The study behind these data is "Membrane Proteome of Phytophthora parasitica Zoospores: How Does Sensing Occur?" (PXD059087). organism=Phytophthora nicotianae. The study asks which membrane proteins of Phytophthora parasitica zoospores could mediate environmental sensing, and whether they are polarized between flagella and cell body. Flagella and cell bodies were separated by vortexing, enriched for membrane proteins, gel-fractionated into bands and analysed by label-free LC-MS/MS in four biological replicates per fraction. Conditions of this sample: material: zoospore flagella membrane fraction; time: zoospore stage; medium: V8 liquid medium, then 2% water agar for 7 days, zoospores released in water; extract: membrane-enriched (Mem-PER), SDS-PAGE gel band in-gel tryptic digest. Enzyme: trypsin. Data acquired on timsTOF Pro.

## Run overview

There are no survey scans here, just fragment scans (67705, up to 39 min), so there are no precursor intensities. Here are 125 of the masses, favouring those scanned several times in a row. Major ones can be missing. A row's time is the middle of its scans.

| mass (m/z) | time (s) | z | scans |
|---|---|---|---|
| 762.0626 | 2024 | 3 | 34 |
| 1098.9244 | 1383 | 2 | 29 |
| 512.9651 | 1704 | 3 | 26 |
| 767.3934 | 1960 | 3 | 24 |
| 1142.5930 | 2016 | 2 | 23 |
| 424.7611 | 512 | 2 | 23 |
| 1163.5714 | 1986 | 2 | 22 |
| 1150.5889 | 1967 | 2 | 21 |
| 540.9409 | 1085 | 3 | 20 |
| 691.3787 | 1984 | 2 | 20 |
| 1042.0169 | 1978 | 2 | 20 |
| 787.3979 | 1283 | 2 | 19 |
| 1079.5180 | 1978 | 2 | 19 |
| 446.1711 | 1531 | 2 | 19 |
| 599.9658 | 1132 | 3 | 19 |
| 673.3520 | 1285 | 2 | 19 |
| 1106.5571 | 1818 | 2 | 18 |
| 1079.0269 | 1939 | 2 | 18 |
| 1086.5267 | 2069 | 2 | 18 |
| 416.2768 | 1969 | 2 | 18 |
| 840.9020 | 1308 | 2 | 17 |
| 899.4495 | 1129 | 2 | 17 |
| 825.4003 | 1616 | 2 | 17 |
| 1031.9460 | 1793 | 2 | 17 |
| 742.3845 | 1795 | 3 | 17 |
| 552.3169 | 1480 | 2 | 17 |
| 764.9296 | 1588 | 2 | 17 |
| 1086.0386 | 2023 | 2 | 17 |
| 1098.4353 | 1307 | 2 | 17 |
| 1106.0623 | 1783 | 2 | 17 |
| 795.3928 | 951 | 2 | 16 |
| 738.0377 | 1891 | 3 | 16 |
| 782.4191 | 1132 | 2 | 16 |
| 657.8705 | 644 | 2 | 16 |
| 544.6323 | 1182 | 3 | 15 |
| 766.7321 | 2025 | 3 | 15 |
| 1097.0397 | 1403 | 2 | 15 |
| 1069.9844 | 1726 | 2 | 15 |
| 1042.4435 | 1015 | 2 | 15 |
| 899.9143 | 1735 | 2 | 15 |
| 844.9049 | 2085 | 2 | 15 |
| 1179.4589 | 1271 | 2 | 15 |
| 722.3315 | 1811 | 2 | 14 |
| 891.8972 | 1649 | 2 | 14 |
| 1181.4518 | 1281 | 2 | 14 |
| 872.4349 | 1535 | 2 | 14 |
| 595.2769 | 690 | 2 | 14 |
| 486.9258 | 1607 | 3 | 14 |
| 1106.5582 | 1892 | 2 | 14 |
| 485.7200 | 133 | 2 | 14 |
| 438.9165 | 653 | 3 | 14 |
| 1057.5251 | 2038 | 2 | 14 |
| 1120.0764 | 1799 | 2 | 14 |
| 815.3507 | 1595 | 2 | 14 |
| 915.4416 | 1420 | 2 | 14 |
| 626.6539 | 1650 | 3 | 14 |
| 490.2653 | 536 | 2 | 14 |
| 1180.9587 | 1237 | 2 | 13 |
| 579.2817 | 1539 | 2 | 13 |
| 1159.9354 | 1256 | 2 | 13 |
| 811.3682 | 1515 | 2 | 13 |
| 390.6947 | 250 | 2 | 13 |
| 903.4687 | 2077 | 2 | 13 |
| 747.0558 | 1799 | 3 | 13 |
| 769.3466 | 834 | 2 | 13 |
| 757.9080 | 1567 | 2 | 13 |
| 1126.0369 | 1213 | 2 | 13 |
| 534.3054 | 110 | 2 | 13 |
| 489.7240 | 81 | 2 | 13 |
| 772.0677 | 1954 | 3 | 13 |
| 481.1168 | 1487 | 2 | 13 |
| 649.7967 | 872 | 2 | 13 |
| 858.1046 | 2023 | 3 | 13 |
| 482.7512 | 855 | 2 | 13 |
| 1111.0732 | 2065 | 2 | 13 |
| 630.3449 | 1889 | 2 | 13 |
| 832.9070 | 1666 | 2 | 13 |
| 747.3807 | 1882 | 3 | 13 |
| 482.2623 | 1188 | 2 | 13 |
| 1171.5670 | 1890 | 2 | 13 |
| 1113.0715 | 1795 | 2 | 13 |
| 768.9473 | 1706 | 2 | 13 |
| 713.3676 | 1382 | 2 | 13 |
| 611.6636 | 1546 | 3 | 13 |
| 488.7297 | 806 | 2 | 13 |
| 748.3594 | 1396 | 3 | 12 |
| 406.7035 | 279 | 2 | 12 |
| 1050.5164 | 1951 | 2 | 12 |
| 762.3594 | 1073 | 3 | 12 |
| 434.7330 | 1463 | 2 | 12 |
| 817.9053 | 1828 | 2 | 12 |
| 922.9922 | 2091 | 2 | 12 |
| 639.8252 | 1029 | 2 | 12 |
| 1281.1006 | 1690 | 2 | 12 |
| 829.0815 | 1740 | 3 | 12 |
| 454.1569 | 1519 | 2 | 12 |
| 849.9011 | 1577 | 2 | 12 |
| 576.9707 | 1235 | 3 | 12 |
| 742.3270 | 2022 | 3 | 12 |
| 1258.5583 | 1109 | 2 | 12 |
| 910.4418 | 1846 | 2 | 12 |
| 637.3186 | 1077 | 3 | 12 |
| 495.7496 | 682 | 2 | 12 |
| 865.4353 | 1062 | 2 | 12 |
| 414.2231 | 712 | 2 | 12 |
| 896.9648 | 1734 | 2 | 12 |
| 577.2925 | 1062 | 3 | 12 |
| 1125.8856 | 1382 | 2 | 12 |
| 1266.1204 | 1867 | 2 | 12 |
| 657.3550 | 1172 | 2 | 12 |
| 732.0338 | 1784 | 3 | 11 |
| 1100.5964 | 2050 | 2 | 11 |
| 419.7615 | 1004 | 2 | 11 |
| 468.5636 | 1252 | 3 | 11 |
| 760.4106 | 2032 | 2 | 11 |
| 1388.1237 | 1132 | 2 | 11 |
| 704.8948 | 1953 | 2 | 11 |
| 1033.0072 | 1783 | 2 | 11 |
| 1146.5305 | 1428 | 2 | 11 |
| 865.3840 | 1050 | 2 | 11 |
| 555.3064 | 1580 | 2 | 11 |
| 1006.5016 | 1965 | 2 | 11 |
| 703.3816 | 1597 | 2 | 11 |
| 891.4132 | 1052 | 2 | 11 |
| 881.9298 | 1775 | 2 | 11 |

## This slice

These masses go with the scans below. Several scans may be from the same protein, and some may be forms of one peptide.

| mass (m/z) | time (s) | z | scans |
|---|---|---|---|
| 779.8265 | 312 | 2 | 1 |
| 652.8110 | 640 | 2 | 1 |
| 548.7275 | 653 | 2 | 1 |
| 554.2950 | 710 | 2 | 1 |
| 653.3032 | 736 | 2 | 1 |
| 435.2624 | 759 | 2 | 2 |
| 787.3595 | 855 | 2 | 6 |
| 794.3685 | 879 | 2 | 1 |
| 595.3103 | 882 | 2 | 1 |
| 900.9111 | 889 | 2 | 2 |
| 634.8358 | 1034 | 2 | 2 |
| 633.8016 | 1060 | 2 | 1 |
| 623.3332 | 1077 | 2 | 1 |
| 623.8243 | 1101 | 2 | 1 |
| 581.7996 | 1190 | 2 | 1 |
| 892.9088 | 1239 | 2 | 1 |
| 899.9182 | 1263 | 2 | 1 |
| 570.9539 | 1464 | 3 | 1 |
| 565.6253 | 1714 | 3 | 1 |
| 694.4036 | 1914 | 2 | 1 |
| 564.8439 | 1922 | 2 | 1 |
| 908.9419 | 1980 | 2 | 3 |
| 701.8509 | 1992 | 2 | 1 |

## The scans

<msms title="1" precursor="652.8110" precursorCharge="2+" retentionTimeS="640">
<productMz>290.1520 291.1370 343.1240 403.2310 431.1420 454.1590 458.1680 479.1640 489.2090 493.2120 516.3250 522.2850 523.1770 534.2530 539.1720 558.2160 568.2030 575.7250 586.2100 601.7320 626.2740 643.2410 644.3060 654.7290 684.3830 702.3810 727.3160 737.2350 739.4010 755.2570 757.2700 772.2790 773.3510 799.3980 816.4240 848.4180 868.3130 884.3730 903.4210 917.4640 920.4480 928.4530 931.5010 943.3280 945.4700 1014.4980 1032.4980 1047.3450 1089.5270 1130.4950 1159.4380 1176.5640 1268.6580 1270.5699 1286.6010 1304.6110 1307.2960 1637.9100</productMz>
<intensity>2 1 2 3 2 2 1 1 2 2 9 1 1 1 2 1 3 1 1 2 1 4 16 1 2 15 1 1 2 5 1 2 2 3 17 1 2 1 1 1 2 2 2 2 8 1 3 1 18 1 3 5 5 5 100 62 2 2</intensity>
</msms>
Peptide call: QSGSENGELIDR [99%]
Protein: UMP-CMP kinase (AM587_10010446, W2NY88)
Peaks accounted for: b4-NH3 343.12, y3 403.23, b6-NH3 586.21, b7-NH3 643.24, prec-NH3^2 644.31, y6 702.38, b8-NH3 772.28, y7-NH3 799.40, y7 816.42, b9-H2O 884.37, y8-NH3 928.45, y8 945.47, y9-H2O 1014.50, y9 1032.50, y10 1089.53, b11 1130.50, y11 1176.56, prec 1304.61

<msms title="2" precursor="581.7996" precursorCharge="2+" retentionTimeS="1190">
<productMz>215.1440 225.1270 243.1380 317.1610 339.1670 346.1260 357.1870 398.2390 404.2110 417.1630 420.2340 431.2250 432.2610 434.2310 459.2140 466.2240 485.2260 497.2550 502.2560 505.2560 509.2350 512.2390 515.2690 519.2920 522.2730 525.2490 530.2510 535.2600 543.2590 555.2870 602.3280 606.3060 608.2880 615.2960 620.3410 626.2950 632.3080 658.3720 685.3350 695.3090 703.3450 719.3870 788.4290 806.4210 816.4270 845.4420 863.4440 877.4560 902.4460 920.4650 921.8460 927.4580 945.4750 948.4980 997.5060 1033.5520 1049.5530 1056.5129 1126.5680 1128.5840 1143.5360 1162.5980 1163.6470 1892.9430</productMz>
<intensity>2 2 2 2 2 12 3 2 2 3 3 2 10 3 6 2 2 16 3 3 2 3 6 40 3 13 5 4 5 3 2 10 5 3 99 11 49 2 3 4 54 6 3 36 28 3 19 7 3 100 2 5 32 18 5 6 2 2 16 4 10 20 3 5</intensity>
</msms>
Peptide call: ELGGWTSGTVR [99%]
Protein: Tyrosinase copper-binding domain-containing protein (L914_12258, W2GGF7)
Peaks accounted for: b2-H2O 225.13, b2 243.14, b4-H2O 339.17, y4 432.26, a5 515.27, y5 519.29, b5-H2O 525.25, b5 543.26, y6-H2O 602.33, y6 620.34, b6-H2O 626.30, y7 806.42, y8 863.44, y9 920.47, y10 1033.55, prec 1162.60
Probable second peptide in the scan: SEELAPDSWK (2+, m/z 581.28): b3 346.13, b4 459.21, b5 530.25, y5 632.31, y6 703.35, y7 816.43, y8 945.48

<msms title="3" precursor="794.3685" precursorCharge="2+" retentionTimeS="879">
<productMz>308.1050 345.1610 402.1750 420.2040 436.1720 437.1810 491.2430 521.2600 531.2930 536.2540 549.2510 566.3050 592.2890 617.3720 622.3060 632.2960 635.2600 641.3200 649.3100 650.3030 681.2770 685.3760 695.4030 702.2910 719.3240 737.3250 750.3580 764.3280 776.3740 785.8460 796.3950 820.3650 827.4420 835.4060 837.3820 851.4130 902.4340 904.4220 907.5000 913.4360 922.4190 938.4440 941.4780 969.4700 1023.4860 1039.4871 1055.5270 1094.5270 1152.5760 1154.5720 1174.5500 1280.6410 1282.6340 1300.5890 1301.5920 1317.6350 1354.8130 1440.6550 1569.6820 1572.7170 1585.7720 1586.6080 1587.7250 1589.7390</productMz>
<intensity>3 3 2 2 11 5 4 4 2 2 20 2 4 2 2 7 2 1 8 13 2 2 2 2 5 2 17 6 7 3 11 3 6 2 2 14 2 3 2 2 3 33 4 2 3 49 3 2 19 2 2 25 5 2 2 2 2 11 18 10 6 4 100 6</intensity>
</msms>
Peptide call: FC(cam)QLTSTTGTAC(cam)AR(me) [90%]
Protein: Tyrosinase copper-binding domain-containing protein (L914_12258, W2GGF7)
Peaks accounted for: b2 308.11, y3 420.20, b3 436.17, y4 491.24, a4 521.26, b4 549.25, y5 592.29, a5 622.31, b5-H2O 632.30, y6 649.31, b5 650.30, b6-H2O 719.32, b6 737.33, y7 750.36, prec-NH3^2 785.85, b7-H2O 820.37, y8 851.41, y9 938.44, y10 1039.49, y11 1152.58, y12 1280.64, y13 1440.66, prec 1587.73

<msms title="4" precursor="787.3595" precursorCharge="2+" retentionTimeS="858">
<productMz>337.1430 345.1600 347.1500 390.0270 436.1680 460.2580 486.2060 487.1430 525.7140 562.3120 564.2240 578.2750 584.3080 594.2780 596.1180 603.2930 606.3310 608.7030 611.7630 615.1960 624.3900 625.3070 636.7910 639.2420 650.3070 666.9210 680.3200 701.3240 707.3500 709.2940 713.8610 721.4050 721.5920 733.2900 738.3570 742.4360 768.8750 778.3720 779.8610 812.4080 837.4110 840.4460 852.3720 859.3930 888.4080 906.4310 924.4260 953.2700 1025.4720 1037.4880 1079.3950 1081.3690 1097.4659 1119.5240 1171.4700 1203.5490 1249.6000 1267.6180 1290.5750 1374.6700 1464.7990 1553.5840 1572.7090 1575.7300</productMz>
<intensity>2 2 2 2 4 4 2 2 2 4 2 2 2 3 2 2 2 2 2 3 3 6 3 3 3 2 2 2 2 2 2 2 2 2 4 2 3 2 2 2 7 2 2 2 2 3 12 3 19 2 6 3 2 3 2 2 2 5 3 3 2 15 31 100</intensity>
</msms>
Compared with scan 3, the neutral mass is about 14.02 Da lighter. Recurring here: that scan's b3 and b5. Moved by the same mass: that scan's y5 to 578.28, y9 to 924.43, y10 to 1025.47.
Peptide call: FC(cam)QLTSTTGTAC(cam)AR [90%]
Protein: Tyrosinase copper-binding domain-containing protein (L914_12258, W2GGF7)
Peaks accounted for: b3 436.17, y5 578.28, b5 650.31, y9 924.43, y10 1025.47, y12-NH3 1249.60

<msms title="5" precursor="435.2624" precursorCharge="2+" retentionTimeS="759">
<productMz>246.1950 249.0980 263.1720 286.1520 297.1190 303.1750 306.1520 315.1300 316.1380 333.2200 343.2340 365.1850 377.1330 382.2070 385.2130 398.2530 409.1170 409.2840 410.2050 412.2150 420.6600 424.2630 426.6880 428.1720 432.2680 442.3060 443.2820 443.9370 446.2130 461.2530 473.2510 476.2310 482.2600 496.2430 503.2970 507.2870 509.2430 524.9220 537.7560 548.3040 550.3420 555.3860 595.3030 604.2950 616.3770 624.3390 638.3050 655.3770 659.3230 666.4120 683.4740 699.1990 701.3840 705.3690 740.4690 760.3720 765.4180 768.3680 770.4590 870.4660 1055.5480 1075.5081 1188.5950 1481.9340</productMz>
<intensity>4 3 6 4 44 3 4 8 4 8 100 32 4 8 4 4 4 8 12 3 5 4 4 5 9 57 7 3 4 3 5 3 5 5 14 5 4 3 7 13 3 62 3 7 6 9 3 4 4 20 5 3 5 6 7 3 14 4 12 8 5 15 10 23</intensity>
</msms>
Peptide call: EGQIVPVK [99%]
Protein: UMP-CMP kinase (AM587_10010446, W2NY88)
Peaks accounted for: b3-H2O 297.12, b3 315.13, y3 343.23, int(IVPV) 409.28, b4-H2O 410.21, y4 442.31, y5 555.39, b6 624.34, y6-NH3 666.41, y7 740.47

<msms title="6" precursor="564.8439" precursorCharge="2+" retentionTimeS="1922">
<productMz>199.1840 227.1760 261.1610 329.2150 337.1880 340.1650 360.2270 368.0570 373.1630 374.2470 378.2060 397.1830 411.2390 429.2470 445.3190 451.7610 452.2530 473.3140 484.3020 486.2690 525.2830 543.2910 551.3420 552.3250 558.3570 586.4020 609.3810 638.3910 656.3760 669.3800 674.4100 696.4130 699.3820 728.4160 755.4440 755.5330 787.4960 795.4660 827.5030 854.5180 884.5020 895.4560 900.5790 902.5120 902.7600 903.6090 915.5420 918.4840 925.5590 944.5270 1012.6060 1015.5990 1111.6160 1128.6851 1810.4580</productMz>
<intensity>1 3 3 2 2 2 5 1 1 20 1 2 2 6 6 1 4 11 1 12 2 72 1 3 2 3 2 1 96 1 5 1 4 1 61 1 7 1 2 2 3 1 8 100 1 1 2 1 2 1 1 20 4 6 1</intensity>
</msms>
Peptide call: ILFVLGGPGAGK [99%]
Protein: UMP-CMP kinase (AM587_10010446, W2NY88)
Peaks accounted for: a2 199.18, b2 227.18, int(LF) 261.16, int(LFV) 360.23, b3 374.25, y5 429.25, a4 445.32, y10^2 451.76, b4 473.31, y6 486.27, y7 543.29, b5 586.40, y8 656.38, y9 755.44, b9 854.52, y10 902.51, b10 925.56, y11 1015.60, prec 1128.69

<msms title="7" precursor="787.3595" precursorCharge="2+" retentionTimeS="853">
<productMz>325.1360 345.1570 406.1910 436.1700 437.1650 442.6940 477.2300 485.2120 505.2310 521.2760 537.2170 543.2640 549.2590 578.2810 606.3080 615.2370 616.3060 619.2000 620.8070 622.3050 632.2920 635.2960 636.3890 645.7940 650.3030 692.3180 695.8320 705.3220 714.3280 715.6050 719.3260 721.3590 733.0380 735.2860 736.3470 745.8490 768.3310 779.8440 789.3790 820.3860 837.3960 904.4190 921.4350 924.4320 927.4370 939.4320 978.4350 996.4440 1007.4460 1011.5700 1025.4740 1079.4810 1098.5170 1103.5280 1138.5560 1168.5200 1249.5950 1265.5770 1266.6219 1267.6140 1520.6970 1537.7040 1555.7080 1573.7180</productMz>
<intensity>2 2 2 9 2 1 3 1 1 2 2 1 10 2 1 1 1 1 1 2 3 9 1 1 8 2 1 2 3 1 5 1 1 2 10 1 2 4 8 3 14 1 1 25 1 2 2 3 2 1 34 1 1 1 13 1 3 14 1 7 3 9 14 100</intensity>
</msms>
The same precursor as scan 4 and at about the same time. Recurring here: scan 4's b3, b5, y5, y9 and y10.
Peptide call: FC(cam)QLTSTTGTAC(cam)AR [99%]
Protein: Tyrosinase copper-binding domain-containing protein (L914_12258, W2GGF7)
Peaks accounted for: y3 406.19, b3 436.17, y4 477.23, b4 549.26, y5 578.28, a5 622.31, b5-H2O 632.29, y6 635.30, b5 650.30, y13-NH3^2 705.32, b6-H2O 719.33, y7 736.35, b7-H2O 820.39, y8 837.40, b8-H2O 921.44, y9 924.43, b8 939.43, b9-H2O 978.44, b9 996.44, y10-H2O 1007.45, y10 1025.47, b10-H2O 1079.48, y11 1138.56, b11 1168.52, y12-NH3 1249.60, y12 1266.62, prec 1573.72

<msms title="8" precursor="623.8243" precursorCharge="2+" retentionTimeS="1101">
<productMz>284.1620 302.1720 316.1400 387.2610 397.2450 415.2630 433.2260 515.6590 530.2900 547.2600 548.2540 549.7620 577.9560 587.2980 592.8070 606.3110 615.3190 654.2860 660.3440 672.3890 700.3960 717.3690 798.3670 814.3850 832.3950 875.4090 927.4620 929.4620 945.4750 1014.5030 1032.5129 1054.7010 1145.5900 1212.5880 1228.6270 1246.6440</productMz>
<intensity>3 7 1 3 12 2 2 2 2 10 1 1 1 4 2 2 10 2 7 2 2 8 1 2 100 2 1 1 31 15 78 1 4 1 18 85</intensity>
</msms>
Peptide call: TLSIN(deam)GINNSGR [99%]
Protein: Tyrosinase copper-binding domain-containing protein (L914_12258, W2GGF7)
Peaks accounted for: b3-H2O 284.16, b3 302.17, a4 387.26, b4-H2O 397.25, b4 415.26, b5 530.29, y5 547.26, b6 587.30, prec-NH3^2 615.32, y6 660.34, b7 700.40, y7 717.37, y8-H2O 814.39, y8 832.40, y9-H2O 927.46, y9 945.48, y10-H2O 1014.50, y10 1032.51, y11 1145.59, prec 1246.64

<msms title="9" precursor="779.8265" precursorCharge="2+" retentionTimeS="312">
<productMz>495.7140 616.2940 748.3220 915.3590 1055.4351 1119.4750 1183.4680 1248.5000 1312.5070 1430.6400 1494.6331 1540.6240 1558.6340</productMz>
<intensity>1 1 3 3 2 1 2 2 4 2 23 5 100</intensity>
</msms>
Peptide call: FVEMHTEM(ox)M(ox)SER [80%]; else FVEM(ox)HTEM(ox)MSER [5%]
The peaks do not settle the modification site.
Protein: Tyrosinase copper-binding domain-containing protein (L914_12258, W2GGF7)
Peaks accounted for under the best match: y7 915.36, y9 1183.47, y10-CH4SO 1248.50, y10 1312.51, prec 1558.63

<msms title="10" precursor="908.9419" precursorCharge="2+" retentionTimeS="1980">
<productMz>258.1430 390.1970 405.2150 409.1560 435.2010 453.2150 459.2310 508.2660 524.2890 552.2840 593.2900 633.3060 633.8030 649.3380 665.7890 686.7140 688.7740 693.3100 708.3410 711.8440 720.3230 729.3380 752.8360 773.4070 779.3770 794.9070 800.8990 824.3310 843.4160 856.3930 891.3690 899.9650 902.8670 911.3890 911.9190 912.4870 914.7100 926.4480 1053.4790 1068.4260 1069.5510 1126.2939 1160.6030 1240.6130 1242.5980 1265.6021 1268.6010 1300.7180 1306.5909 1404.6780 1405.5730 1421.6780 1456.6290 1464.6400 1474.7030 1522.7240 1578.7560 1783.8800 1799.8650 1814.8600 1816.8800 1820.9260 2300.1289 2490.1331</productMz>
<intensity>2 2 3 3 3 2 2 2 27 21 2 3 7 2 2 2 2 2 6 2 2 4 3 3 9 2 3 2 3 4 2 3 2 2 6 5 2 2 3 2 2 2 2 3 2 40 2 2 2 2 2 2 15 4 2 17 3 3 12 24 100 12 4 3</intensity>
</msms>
Peptide call: FFTGVPNQFAGLM(ox)DTR [99%]
Protein: Tyrosinase copper-binding domain-containing protein (L914_12258, W2GGF7)
Peaks accounted for: int(FTGV) 405.22, b4-H2O 435.20, b4 453.22, a5 524.29, b5 552.28, y11^2 633.31, b6 649.34, y6 708.34, y7 779.38, y8 926.45, y11 1265.60, y13-NH3 1404.68, y13 1421.68, y14 1522.72, prec 1816.88

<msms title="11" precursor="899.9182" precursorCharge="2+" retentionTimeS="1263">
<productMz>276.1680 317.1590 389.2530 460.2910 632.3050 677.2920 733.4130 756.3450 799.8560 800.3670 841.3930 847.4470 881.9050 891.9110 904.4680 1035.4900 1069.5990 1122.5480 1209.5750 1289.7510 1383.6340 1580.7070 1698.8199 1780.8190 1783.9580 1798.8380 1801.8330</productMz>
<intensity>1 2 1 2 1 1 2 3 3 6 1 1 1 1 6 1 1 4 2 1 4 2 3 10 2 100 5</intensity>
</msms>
Peptide call: VTSGAC(pam)SSMGNC(cam)LAITR [75%]
Protein: Tyrosinase copper-binding domain-containing protein (L914_12258, W2GGF7), if the peptide is right
Peaks accounted for: y2 276.17, y3 389.25, y4 460.29, b7 677.29, y6 733.41, y14^2 756.35, y15^2 799.86, y16-H2O^2 841.39, y7 847.45, y8 904.47, y10 1122.55, y11 1209.58, y12 1383.63, y15-H2O 1580.71, prec 1798.84

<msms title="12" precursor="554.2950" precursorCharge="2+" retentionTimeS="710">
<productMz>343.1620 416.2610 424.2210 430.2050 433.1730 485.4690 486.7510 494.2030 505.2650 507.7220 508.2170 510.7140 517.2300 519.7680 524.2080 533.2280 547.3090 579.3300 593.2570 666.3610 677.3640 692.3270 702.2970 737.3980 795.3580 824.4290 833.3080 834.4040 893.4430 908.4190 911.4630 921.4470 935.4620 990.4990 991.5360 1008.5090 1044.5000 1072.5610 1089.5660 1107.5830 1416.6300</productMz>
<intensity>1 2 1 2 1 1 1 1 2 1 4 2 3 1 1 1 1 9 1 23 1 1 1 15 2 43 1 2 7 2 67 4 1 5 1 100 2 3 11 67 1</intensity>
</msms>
Peptide call: VPSSASYAAVR [99%]
Protein: Tyrosinase copper-binding domain-containing protein (L914_12258, W2GGF7)
Peaks accounted for: int(PSSA) 343.16, y4 416.26, b5-H2O 424.22, y5 579.33, int(PSSASY) 593.26, y6 666.36, b7 692.33, y7 737.40, y8 824.43, b9 834.40, y9-H2O 893.44, y9 911.46, y10-H2O 990.50, y10 1008.51, prec 1107.58

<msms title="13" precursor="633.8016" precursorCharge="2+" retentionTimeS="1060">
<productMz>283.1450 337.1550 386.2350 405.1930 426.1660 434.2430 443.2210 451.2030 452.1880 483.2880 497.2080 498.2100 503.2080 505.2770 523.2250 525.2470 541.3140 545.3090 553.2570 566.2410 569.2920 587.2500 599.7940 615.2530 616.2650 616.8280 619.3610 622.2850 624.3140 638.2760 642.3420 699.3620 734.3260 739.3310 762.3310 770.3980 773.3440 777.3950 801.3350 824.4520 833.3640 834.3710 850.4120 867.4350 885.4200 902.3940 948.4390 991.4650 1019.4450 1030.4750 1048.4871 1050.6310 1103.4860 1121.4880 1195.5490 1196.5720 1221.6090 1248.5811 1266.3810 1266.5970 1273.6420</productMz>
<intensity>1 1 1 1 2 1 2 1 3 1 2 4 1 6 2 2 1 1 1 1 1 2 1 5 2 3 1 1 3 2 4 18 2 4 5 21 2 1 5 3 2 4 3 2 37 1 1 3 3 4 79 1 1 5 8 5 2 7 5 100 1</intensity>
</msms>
Peptide call: AFYDAGHAWTK [99%]
Protein: ATP-binding Cassette (ABC) Superfamily (AM587_10006782, A0A0W8C2F9)
Peaks accounted for: int(FYD) 426.17, y3 434.24, y8^2 443.22, b4 497.21, y4 505.28, y5 642.34, y6 699.36, a7 734.33, b7 762.33, y7 770.40, b8 833.36, y8 885.42, b9 1019.45, y9-H2O 1030.48, y9 1048.49, y10 1195.55, prec 1266.60

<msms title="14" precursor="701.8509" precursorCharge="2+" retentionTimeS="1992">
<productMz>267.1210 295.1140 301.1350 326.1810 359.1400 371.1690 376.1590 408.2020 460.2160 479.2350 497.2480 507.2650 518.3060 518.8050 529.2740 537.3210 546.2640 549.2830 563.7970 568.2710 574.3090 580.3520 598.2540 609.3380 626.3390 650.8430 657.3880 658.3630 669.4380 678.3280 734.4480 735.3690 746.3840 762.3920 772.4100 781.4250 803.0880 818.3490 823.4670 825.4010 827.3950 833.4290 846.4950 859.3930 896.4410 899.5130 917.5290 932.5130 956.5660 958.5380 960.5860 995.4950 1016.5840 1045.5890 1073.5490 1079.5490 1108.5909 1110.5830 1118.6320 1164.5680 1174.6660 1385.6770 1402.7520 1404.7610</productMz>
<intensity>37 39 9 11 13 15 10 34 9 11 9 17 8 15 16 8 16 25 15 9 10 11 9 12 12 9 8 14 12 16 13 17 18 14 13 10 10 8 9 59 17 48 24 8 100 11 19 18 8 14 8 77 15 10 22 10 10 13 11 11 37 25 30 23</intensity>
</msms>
Peptide call: YMLVAFENM(ox)LR [99%]
Protein: Tyrosinase copper-binding domain-containing protein (L914_12258, W2GGF7)
Peaks accounted for: a2 267.12, b2 295.11, b3 408.20, b4 507.27, y4 549.28, y5 678.33, y6 825.40, y7 896.44, y8 995.50, y9 1108.59

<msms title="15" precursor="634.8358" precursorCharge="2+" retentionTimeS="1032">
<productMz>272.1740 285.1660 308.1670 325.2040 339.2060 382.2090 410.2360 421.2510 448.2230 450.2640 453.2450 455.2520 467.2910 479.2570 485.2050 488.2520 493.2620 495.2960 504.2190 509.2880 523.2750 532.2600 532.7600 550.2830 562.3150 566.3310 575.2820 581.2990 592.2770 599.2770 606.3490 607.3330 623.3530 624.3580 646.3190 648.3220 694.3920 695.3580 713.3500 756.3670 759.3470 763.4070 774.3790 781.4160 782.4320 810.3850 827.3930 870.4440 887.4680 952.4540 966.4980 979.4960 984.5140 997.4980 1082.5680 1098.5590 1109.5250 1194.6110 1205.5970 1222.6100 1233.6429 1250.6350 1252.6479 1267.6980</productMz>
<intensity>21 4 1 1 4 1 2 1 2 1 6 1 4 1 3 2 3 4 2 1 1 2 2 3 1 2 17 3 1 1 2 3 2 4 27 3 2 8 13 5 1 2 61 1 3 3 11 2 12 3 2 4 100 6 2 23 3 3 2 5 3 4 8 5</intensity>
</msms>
Peptide call: GINPIQASTDPR [99%]
Protein: Tyrosinase copper-binding domain-containing protein (L914_12258, W2GGF7)
Peaks accounted for: y2 272.17, int(PIQ) 339.21, b4 382.21, int(NPIQ) 453.25, y4 488.25, b5 495.30, y5 575.28, b6 623.35, y6 646.32, b7 694.39, y7-H2O 756.37, b8-H2O 763.41, y7 774.38, b8 781.42, y8-NH3 870.44, y8 887.47, y9-H2O 966.50, b10-H2O 979.50, y9 984.51, b10 997.50, y10 1098.56, y11-NH3 1194.61

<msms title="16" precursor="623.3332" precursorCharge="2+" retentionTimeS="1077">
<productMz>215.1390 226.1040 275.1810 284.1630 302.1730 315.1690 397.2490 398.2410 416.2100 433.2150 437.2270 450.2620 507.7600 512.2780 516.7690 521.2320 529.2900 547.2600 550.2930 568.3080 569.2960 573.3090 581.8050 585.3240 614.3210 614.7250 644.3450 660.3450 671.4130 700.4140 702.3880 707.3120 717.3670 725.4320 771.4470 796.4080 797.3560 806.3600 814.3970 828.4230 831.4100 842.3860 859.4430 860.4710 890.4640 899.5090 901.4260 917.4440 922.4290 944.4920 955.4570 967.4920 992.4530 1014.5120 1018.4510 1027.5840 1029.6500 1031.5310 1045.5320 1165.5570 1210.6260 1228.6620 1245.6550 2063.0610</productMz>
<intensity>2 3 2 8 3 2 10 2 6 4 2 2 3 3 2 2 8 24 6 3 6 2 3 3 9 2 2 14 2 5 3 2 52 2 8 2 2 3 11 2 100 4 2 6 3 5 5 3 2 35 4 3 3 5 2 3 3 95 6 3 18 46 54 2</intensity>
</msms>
Against scan 8, this peptide measures about 0.98 Da lighter. Recurring here: that scan's b3, y5, y6 and y7. Shifted by that mass: scan 8's y8 to 831.41, y9 to 944.49, y10 to 1031.53.
Peptide call: TLSINGINNSGR [99%]
Protein: Tyrosinase copper-binding domain-containing protein (L914_12258, W2GGF7)
Peaks accounted for: b2 215.14, b3-H2O 284.16, b3 302.17, int(SIN) 315.17, b4-H2O 397.25, int(INGI) 398.24, y8^2 416.21, y4 433.22, y10-NH3^2 507.76, b5-NH3 512.28, b5 529.29, y5 547.26, b6-H2O 568.31, b6-NH3 569.30, prec-H2O^2 614.32, y6 660.35, y7 717.37, b8-NH3 796.41, y8 831.41, y9 944.49, b10 1014.51, y10 1031.53, prec 1245.66

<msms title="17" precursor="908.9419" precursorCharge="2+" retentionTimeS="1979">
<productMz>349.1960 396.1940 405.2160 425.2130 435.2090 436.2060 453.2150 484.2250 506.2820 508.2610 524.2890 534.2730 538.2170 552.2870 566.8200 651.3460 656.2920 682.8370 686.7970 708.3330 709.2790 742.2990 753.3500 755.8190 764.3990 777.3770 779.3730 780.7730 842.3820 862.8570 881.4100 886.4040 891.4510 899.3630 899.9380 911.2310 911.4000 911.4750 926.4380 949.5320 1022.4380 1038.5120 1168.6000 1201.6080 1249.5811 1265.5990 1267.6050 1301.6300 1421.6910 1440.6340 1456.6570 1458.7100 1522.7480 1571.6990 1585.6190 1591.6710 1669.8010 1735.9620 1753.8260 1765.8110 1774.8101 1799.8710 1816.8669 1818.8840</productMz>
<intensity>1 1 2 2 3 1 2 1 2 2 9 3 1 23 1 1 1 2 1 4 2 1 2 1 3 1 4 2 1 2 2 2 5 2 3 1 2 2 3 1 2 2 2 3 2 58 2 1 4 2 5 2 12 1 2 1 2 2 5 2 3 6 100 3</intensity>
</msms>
The same precursor as scan 10 and at about the same time. The peaks in common include that scan's b4, b5, y6, y7, y8, y11, y13 and y14.
Peptide call: FFTGVPNQFAGLM(ox)DTR [99%]
Protein: Tyrosinase copper-binding domain-containing protein (L914_12258, W2GGF7)
Peaks accounted for: b3 396.19, int(FTGV) 405.22, b4-H2O 435.21, b4 453.22, a5 524.29, b5-H2O 534.27, b5 552.29, y12^2 682.84, y6 708.33, y14-NH3^2 753.35, y7 779.37, b8 891.45, prec-H2O^2 899.94, y8 926.44, b9 1038.51, y11-CH4SO 1201.61, y11 1265.60, y13 1421.69, y14 1522.75, y15 1669.80, prec 1816.87

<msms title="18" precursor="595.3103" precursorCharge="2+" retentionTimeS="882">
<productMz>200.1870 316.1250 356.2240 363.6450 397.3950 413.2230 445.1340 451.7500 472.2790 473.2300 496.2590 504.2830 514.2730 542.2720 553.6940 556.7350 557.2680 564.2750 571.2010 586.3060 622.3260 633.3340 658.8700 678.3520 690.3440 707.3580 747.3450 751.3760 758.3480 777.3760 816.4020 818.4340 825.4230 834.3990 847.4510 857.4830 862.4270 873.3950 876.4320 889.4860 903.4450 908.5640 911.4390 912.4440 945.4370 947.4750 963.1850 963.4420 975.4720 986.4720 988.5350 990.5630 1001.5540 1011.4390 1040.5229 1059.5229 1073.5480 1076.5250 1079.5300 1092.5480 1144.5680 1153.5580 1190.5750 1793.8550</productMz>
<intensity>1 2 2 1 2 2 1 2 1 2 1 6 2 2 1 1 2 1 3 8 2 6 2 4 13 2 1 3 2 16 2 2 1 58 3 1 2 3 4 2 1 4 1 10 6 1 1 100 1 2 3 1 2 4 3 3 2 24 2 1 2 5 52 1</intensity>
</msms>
Peptide call: ILEGSGEELSR [99%]
Protein: Transmembrane protein (AM587_10005060, A0A0W8DZ65)
Peaks accounted for: b3 356.22, y4 504.28, prec-H2O^2 586.31, y6 690.34, y7 777.38, y8 834.40, y9-H2O 945.44, y9 963.44, y10 1076.53

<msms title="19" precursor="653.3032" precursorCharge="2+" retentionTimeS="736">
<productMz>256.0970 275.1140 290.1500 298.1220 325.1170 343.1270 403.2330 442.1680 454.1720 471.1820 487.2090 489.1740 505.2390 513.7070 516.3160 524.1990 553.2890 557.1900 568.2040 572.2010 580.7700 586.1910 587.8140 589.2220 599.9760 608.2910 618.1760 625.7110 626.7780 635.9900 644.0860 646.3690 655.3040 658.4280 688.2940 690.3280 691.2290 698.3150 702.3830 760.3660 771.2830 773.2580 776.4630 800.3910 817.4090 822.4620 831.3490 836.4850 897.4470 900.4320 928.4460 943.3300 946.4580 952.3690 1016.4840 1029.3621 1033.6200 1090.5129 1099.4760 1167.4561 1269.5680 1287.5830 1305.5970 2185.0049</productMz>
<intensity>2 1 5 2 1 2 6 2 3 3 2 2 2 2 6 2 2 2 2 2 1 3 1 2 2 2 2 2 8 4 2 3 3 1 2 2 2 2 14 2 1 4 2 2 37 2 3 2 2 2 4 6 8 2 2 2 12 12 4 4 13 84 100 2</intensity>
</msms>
Relative to scan 1, the neutral mass is about 0.98 Da heavier. The peaks in common include scan 1's y3 and y6. Moved by the same mass: that scan's y7 to 817.41, y8 to 946.46, y10 to 1090.51.
Peptide call: QSGSEN(deam)GELIDR [99%]
Protein: UMP-CMP kinase (AM587_10010446, W2NY88)
Peaks accounted for: b3-NH3 256.10, y2 290.15, b4-NH3 343.13, y3 403.23, b5-H2O 471.18, y4 516.32, y11-NH3^2 580.77, y6 702.38, b8-NH3 773.26, y7-NH3 800.39, y7 817.41, y8-H2O 928.45, y8 946.46, y10 1090.51, prec 1305.60

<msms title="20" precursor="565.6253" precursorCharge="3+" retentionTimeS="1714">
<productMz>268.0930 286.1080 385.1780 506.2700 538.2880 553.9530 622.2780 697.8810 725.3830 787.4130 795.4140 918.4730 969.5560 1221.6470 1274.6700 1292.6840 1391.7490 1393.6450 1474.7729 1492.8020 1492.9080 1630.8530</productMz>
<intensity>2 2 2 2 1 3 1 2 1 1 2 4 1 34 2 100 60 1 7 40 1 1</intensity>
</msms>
Peptide call: DSTVAFRPTDVVTMR [90%]
Protein: Tyrosinase copper-binding domain-containing protein (L914_12258, W2GGF7)
Peaks accounted for: b3-H2O 286.11, b4-H2O 385.18, y8 918.47, y10 1221.65, y11-H2O 1274.67, y11 1292.68, y12 1391.75, y13-H2O 1474.77, y13 1492.80

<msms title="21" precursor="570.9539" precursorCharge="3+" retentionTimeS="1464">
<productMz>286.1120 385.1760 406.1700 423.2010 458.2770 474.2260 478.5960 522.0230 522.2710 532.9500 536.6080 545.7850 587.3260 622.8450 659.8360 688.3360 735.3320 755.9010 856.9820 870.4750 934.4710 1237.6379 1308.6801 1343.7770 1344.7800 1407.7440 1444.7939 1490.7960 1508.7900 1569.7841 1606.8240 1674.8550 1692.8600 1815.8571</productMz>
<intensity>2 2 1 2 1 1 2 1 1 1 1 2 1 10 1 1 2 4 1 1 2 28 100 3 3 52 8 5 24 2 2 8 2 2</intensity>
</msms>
Relative to scan 20, the neutral mass is about 15.99 Da heavier. Shifted by that mass: scan 20's y8 to 934.47, y10 to 1237.64, y11 to 1308.68, y12 to 1407.74, y13 to 1508.79.
Peptide call: DSTVAFRPTDVVTM(ox)R [99%]
Protein: Tyrosinase copper-binding domain-containing protein (L914_12258, W2GGF7)
Peaks accounted for: b4-H2O 385.18, y3-NH3 406.17, y3 423.20, b5 474.23, y4 522.27, y9^2 545.79, y8-CH4SO 870.48, y8 934.47, y10 1237.64, y11 1308.68, y12 1407.74, y13-CH4SO 1444.79, y13-H2O 1490.80, y13 1508.79

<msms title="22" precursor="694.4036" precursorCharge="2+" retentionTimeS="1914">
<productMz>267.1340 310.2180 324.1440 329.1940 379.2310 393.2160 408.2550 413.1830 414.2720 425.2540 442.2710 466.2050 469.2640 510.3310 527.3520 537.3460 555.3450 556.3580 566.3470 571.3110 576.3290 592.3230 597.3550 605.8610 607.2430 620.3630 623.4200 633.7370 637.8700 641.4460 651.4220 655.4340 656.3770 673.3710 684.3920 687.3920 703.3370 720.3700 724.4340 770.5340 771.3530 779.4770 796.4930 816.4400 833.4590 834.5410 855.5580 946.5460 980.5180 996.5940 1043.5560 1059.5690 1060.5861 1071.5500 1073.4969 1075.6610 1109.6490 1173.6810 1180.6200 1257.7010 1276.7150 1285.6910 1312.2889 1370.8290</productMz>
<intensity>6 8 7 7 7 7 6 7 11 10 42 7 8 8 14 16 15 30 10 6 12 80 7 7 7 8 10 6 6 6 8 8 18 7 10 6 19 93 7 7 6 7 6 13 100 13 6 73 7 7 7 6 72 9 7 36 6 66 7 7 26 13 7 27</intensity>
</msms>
Peptide call: ITLNLLQQAM(ox)VK [99%]
Protein: UMP-CMP kinase (AM587_10010446, W2NY88)
Peaks accounted for: b3-H2O 310.22, y3 393.22, a4 414.27, b4 442.27, b5-H2O 537.35, b5 555.35, y5 592.32, y11-CH4SO^2 605.86, y11^2 637.87, y6-CH4SO 656.38, y6-NH3 703.34, y6 720.37, b7-NH3 779.48, b7 796.49, y7-NH3 816.44, y7 833.46, y8 946.55, y9-CH4SO 996.59, y9-NH3 1043.56, y9 1060.59, y10 1173.68, y11-NH3 1257.70

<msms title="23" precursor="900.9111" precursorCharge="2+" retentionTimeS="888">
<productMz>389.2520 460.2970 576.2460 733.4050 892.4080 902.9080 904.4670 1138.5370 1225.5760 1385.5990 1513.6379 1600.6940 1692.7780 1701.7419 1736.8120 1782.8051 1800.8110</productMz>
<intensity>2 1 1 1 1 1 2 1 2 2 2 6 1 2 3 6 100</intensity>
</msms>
Peptide call: VTSGAC(cam)SSM(ox)GNC(cam)LAITR [99%]
Protein: Tyrosinase copper-binding domain-containing protein (L914_12258, W2GGF7)
Peaks accounted for: y3 389.25, b6 576.25, y6 733.41, y8 904.47, y10 1138.54, y11 1225.58, y12 1385.60, y15 1600.69, y16 1701.74, prec 1800.81

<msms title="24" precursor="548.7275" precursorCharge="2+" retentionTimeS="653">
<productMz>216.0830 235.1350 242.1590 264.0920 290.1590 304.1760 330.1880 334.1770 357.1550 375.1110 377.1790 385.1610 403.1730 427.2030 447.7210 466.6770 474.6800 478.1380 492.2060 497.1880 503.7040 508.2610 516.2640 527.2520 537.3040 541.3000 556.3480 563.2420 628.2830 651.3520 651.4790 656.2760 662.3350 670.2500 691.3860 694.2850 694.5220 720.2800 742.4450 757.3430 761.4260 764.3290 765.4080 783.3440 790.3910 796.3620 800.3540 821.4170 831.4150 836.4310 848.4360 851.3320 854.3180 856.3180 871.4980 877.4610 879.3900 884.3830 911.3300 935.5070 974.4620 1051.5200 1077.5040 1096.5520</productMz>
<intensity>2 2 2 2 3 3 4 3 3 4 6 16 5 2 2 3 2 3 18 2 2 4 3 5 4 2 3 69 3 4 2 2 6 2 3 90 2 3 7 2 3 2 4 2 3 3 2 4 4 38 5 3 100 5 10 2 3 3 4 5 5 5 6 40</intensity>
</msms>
Peptide call: ELC(cam)MADSDR [99%]
Protein: ATP-binding Cassette (ABC) Superfamily (AM587_10006782, A0A0W8C2F9)
Peaks accounted for: y3 377.18, y4 492.21, y5 563.24, y6 694.29, b6 720.28, y7 854.32

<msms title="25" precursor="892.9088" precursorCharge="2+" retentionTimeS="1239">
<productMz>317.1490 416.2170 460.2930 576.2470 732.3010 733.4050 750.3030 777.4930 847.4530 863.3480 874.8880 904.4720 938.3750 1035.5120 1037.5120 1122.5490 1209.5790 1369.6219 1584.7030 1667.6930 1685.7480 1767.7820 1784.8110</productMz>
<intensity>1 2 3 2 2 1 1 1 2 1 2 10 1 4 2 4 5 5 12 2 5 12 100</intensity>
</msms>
Compared with scan 23, the neutral mass is about 16.00 Da lighter. Recurring here: that scan's b6, y6 and y8. Shifted by that mass: that scan's y10 to 1122.55, y11 to 1209.58, y12 to 1369.62, y15 to 1584.70, y16 to 1685.75.
Peptide call: VTSGAC(cam)SSMGNC(cam)LAITR [99%]
Protein: Tyrosinase copper-binding domain-containing protein (L914_12258, W2GGF7)
Peaks accounted for: int(TSGA) 317.15, b5 416.22, y4 460.29, b6 576.25, b8-H2O 732.30, y6 733.41, y7 847.45, b9-H2O 863.35, y8 904.47, b10 938.38, y9 1035.51, y10 1122.55, y11 1209.58, y12 1369.62, y15 1584.70, y16 1685.75, prec 1784.81

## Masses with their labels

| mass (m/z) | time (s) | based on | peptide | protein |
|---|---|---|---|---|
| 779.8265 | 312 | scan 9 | FVEMHTEM(ox)M(ox)SER (site uncertain) | Tyrosinase copper-binding domain-containing protein (W2GGF7) |
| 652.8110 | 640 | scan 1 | QSGSENGELIDR | UMP-CMP kinase (W2NY88) |
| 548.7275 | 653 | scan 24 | ELC(cam)MADSDR | ATP-binding Cassette (ABC) Superfamily (A0A0W8C2F9) |
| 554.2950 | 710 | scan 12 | VPSSASYAAVR | Tyrosinase copper-binding domain-containing protein (W2GGF7) |
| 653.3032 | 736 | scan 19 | QSGSEN(deam)GELIDR | UMP-CMP kinase (W2NY88) |
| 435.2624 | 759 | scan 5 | EGQIVPVK | UMP-CMP kinase (W2NY88) |
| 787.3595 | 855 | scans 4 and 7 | FC(cam)QLTSTTGTAC(cam)AR | Tyrosinase copper-binding domain-containing protein (W2GGF7) |
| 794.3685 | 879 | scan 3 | FC(cam)QLTSTTGTAC(cam)AR(me) | Tyrosinase copper-binding domain-containing protein (W2GGF7) |
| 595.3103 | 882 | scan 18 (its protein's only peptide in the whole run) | ILEGSGEELSR | Transmembrane protein (A0A0W8DZ65) (rests on one peptide) |
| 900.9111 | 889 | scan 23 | VTSGAC(cam)SSM(ox)GNC(cam)LAITR | Tyrosinase copper-binding domain-containing protein (W2GGF7) |
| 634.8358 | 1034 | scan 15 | GINPIQASTDPR | Tyrosinase copper-binding domain-containing protein (W2GGF7) |
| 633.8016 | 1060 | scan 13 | AFYDAGHAWTK | ATP-binding Cassette (ABC) Superfamily (A0A0W8C2F9) |
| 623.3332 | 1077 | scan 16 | TLSINGINNSGR | Tyrosinase copper-binding domain-containing protein (W2GGF7) |
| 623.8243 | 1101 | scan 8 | TLSIN(deam)GINNSGR | Tyrosinase copper-binding domain-containing protein (W2GGF7) |
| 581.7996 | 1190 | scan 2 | ELGGWTSGTVR | Tyrosinase copper-binding domain-containing protein (W2GGF7) |
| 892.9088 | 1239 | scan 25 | VTSGAC(cam)SSMGNC(cam)LAITR | Tyrosinase copper-binding domain-containing protein (W2GGF7) |
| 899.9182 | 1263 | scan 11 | VTSGAC(pam)SSMGNC(cam)LAITR (uncertain) | Tyrosinase copper-binding domain-containing protein (W2GGF7), if the peptide is right |
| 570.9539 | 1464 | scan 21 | DSTVAFRPTDVVTM(ox)R | Tyrosinase copper-binding domain-containing protein (W2GGF7) |
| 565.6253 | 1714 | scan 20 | DSTVAFRPTDVVTMR | Tyrosinase copper-binding domain-containing protein (W2GGF7) |
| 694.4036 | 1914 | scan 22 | ITLNLLQQAM(ox)VK | UMP-CMP kinase (W2NY88) |
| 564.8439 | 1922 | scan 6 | ILFVLGGPGAGK | UMP-CMP kinase (W2NY88) |
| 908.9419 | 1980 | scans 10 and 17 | FFTGVPNQFAGLM(ox)DTR | Tyrosinase copper-binding domain-containing protein (W2GGF7) |
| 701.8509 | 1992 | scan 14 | YMLVAFENM(ox)LR | Tyrosinase copper-binding domain-containing protein (W2GGF7) |

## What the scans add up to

- Scans 1, 5, 6, 19 and 22: 4 peptides of UMP-CMP kinase (AM587_10010446, W2NY88). These scans cover residues 9-20, 47-58 and 62-81 of its 197 residues.
- Scans 2, 3, 4, 7, 8, 9, 10, 12, 14, 15, 16, 17, 20, 21, 23 and 25: 10 peptides of Tyrosinase copper-binding domain-containing protein (L914_12258, W2GGF7). These scans cover residues 80-91, 105-115, 138-177, 187-200, 212-222, 308-322, 327-338 and 342-357 of its 631 residues. Scan 11 may belong here too.
- Scans 13 and 24: 2 peptides of ATP-binding Cassette (ABC) Superfamily (AM587_10006782, A0A0W8C2F9). These scans cover residues 164-183 of its 286 residues.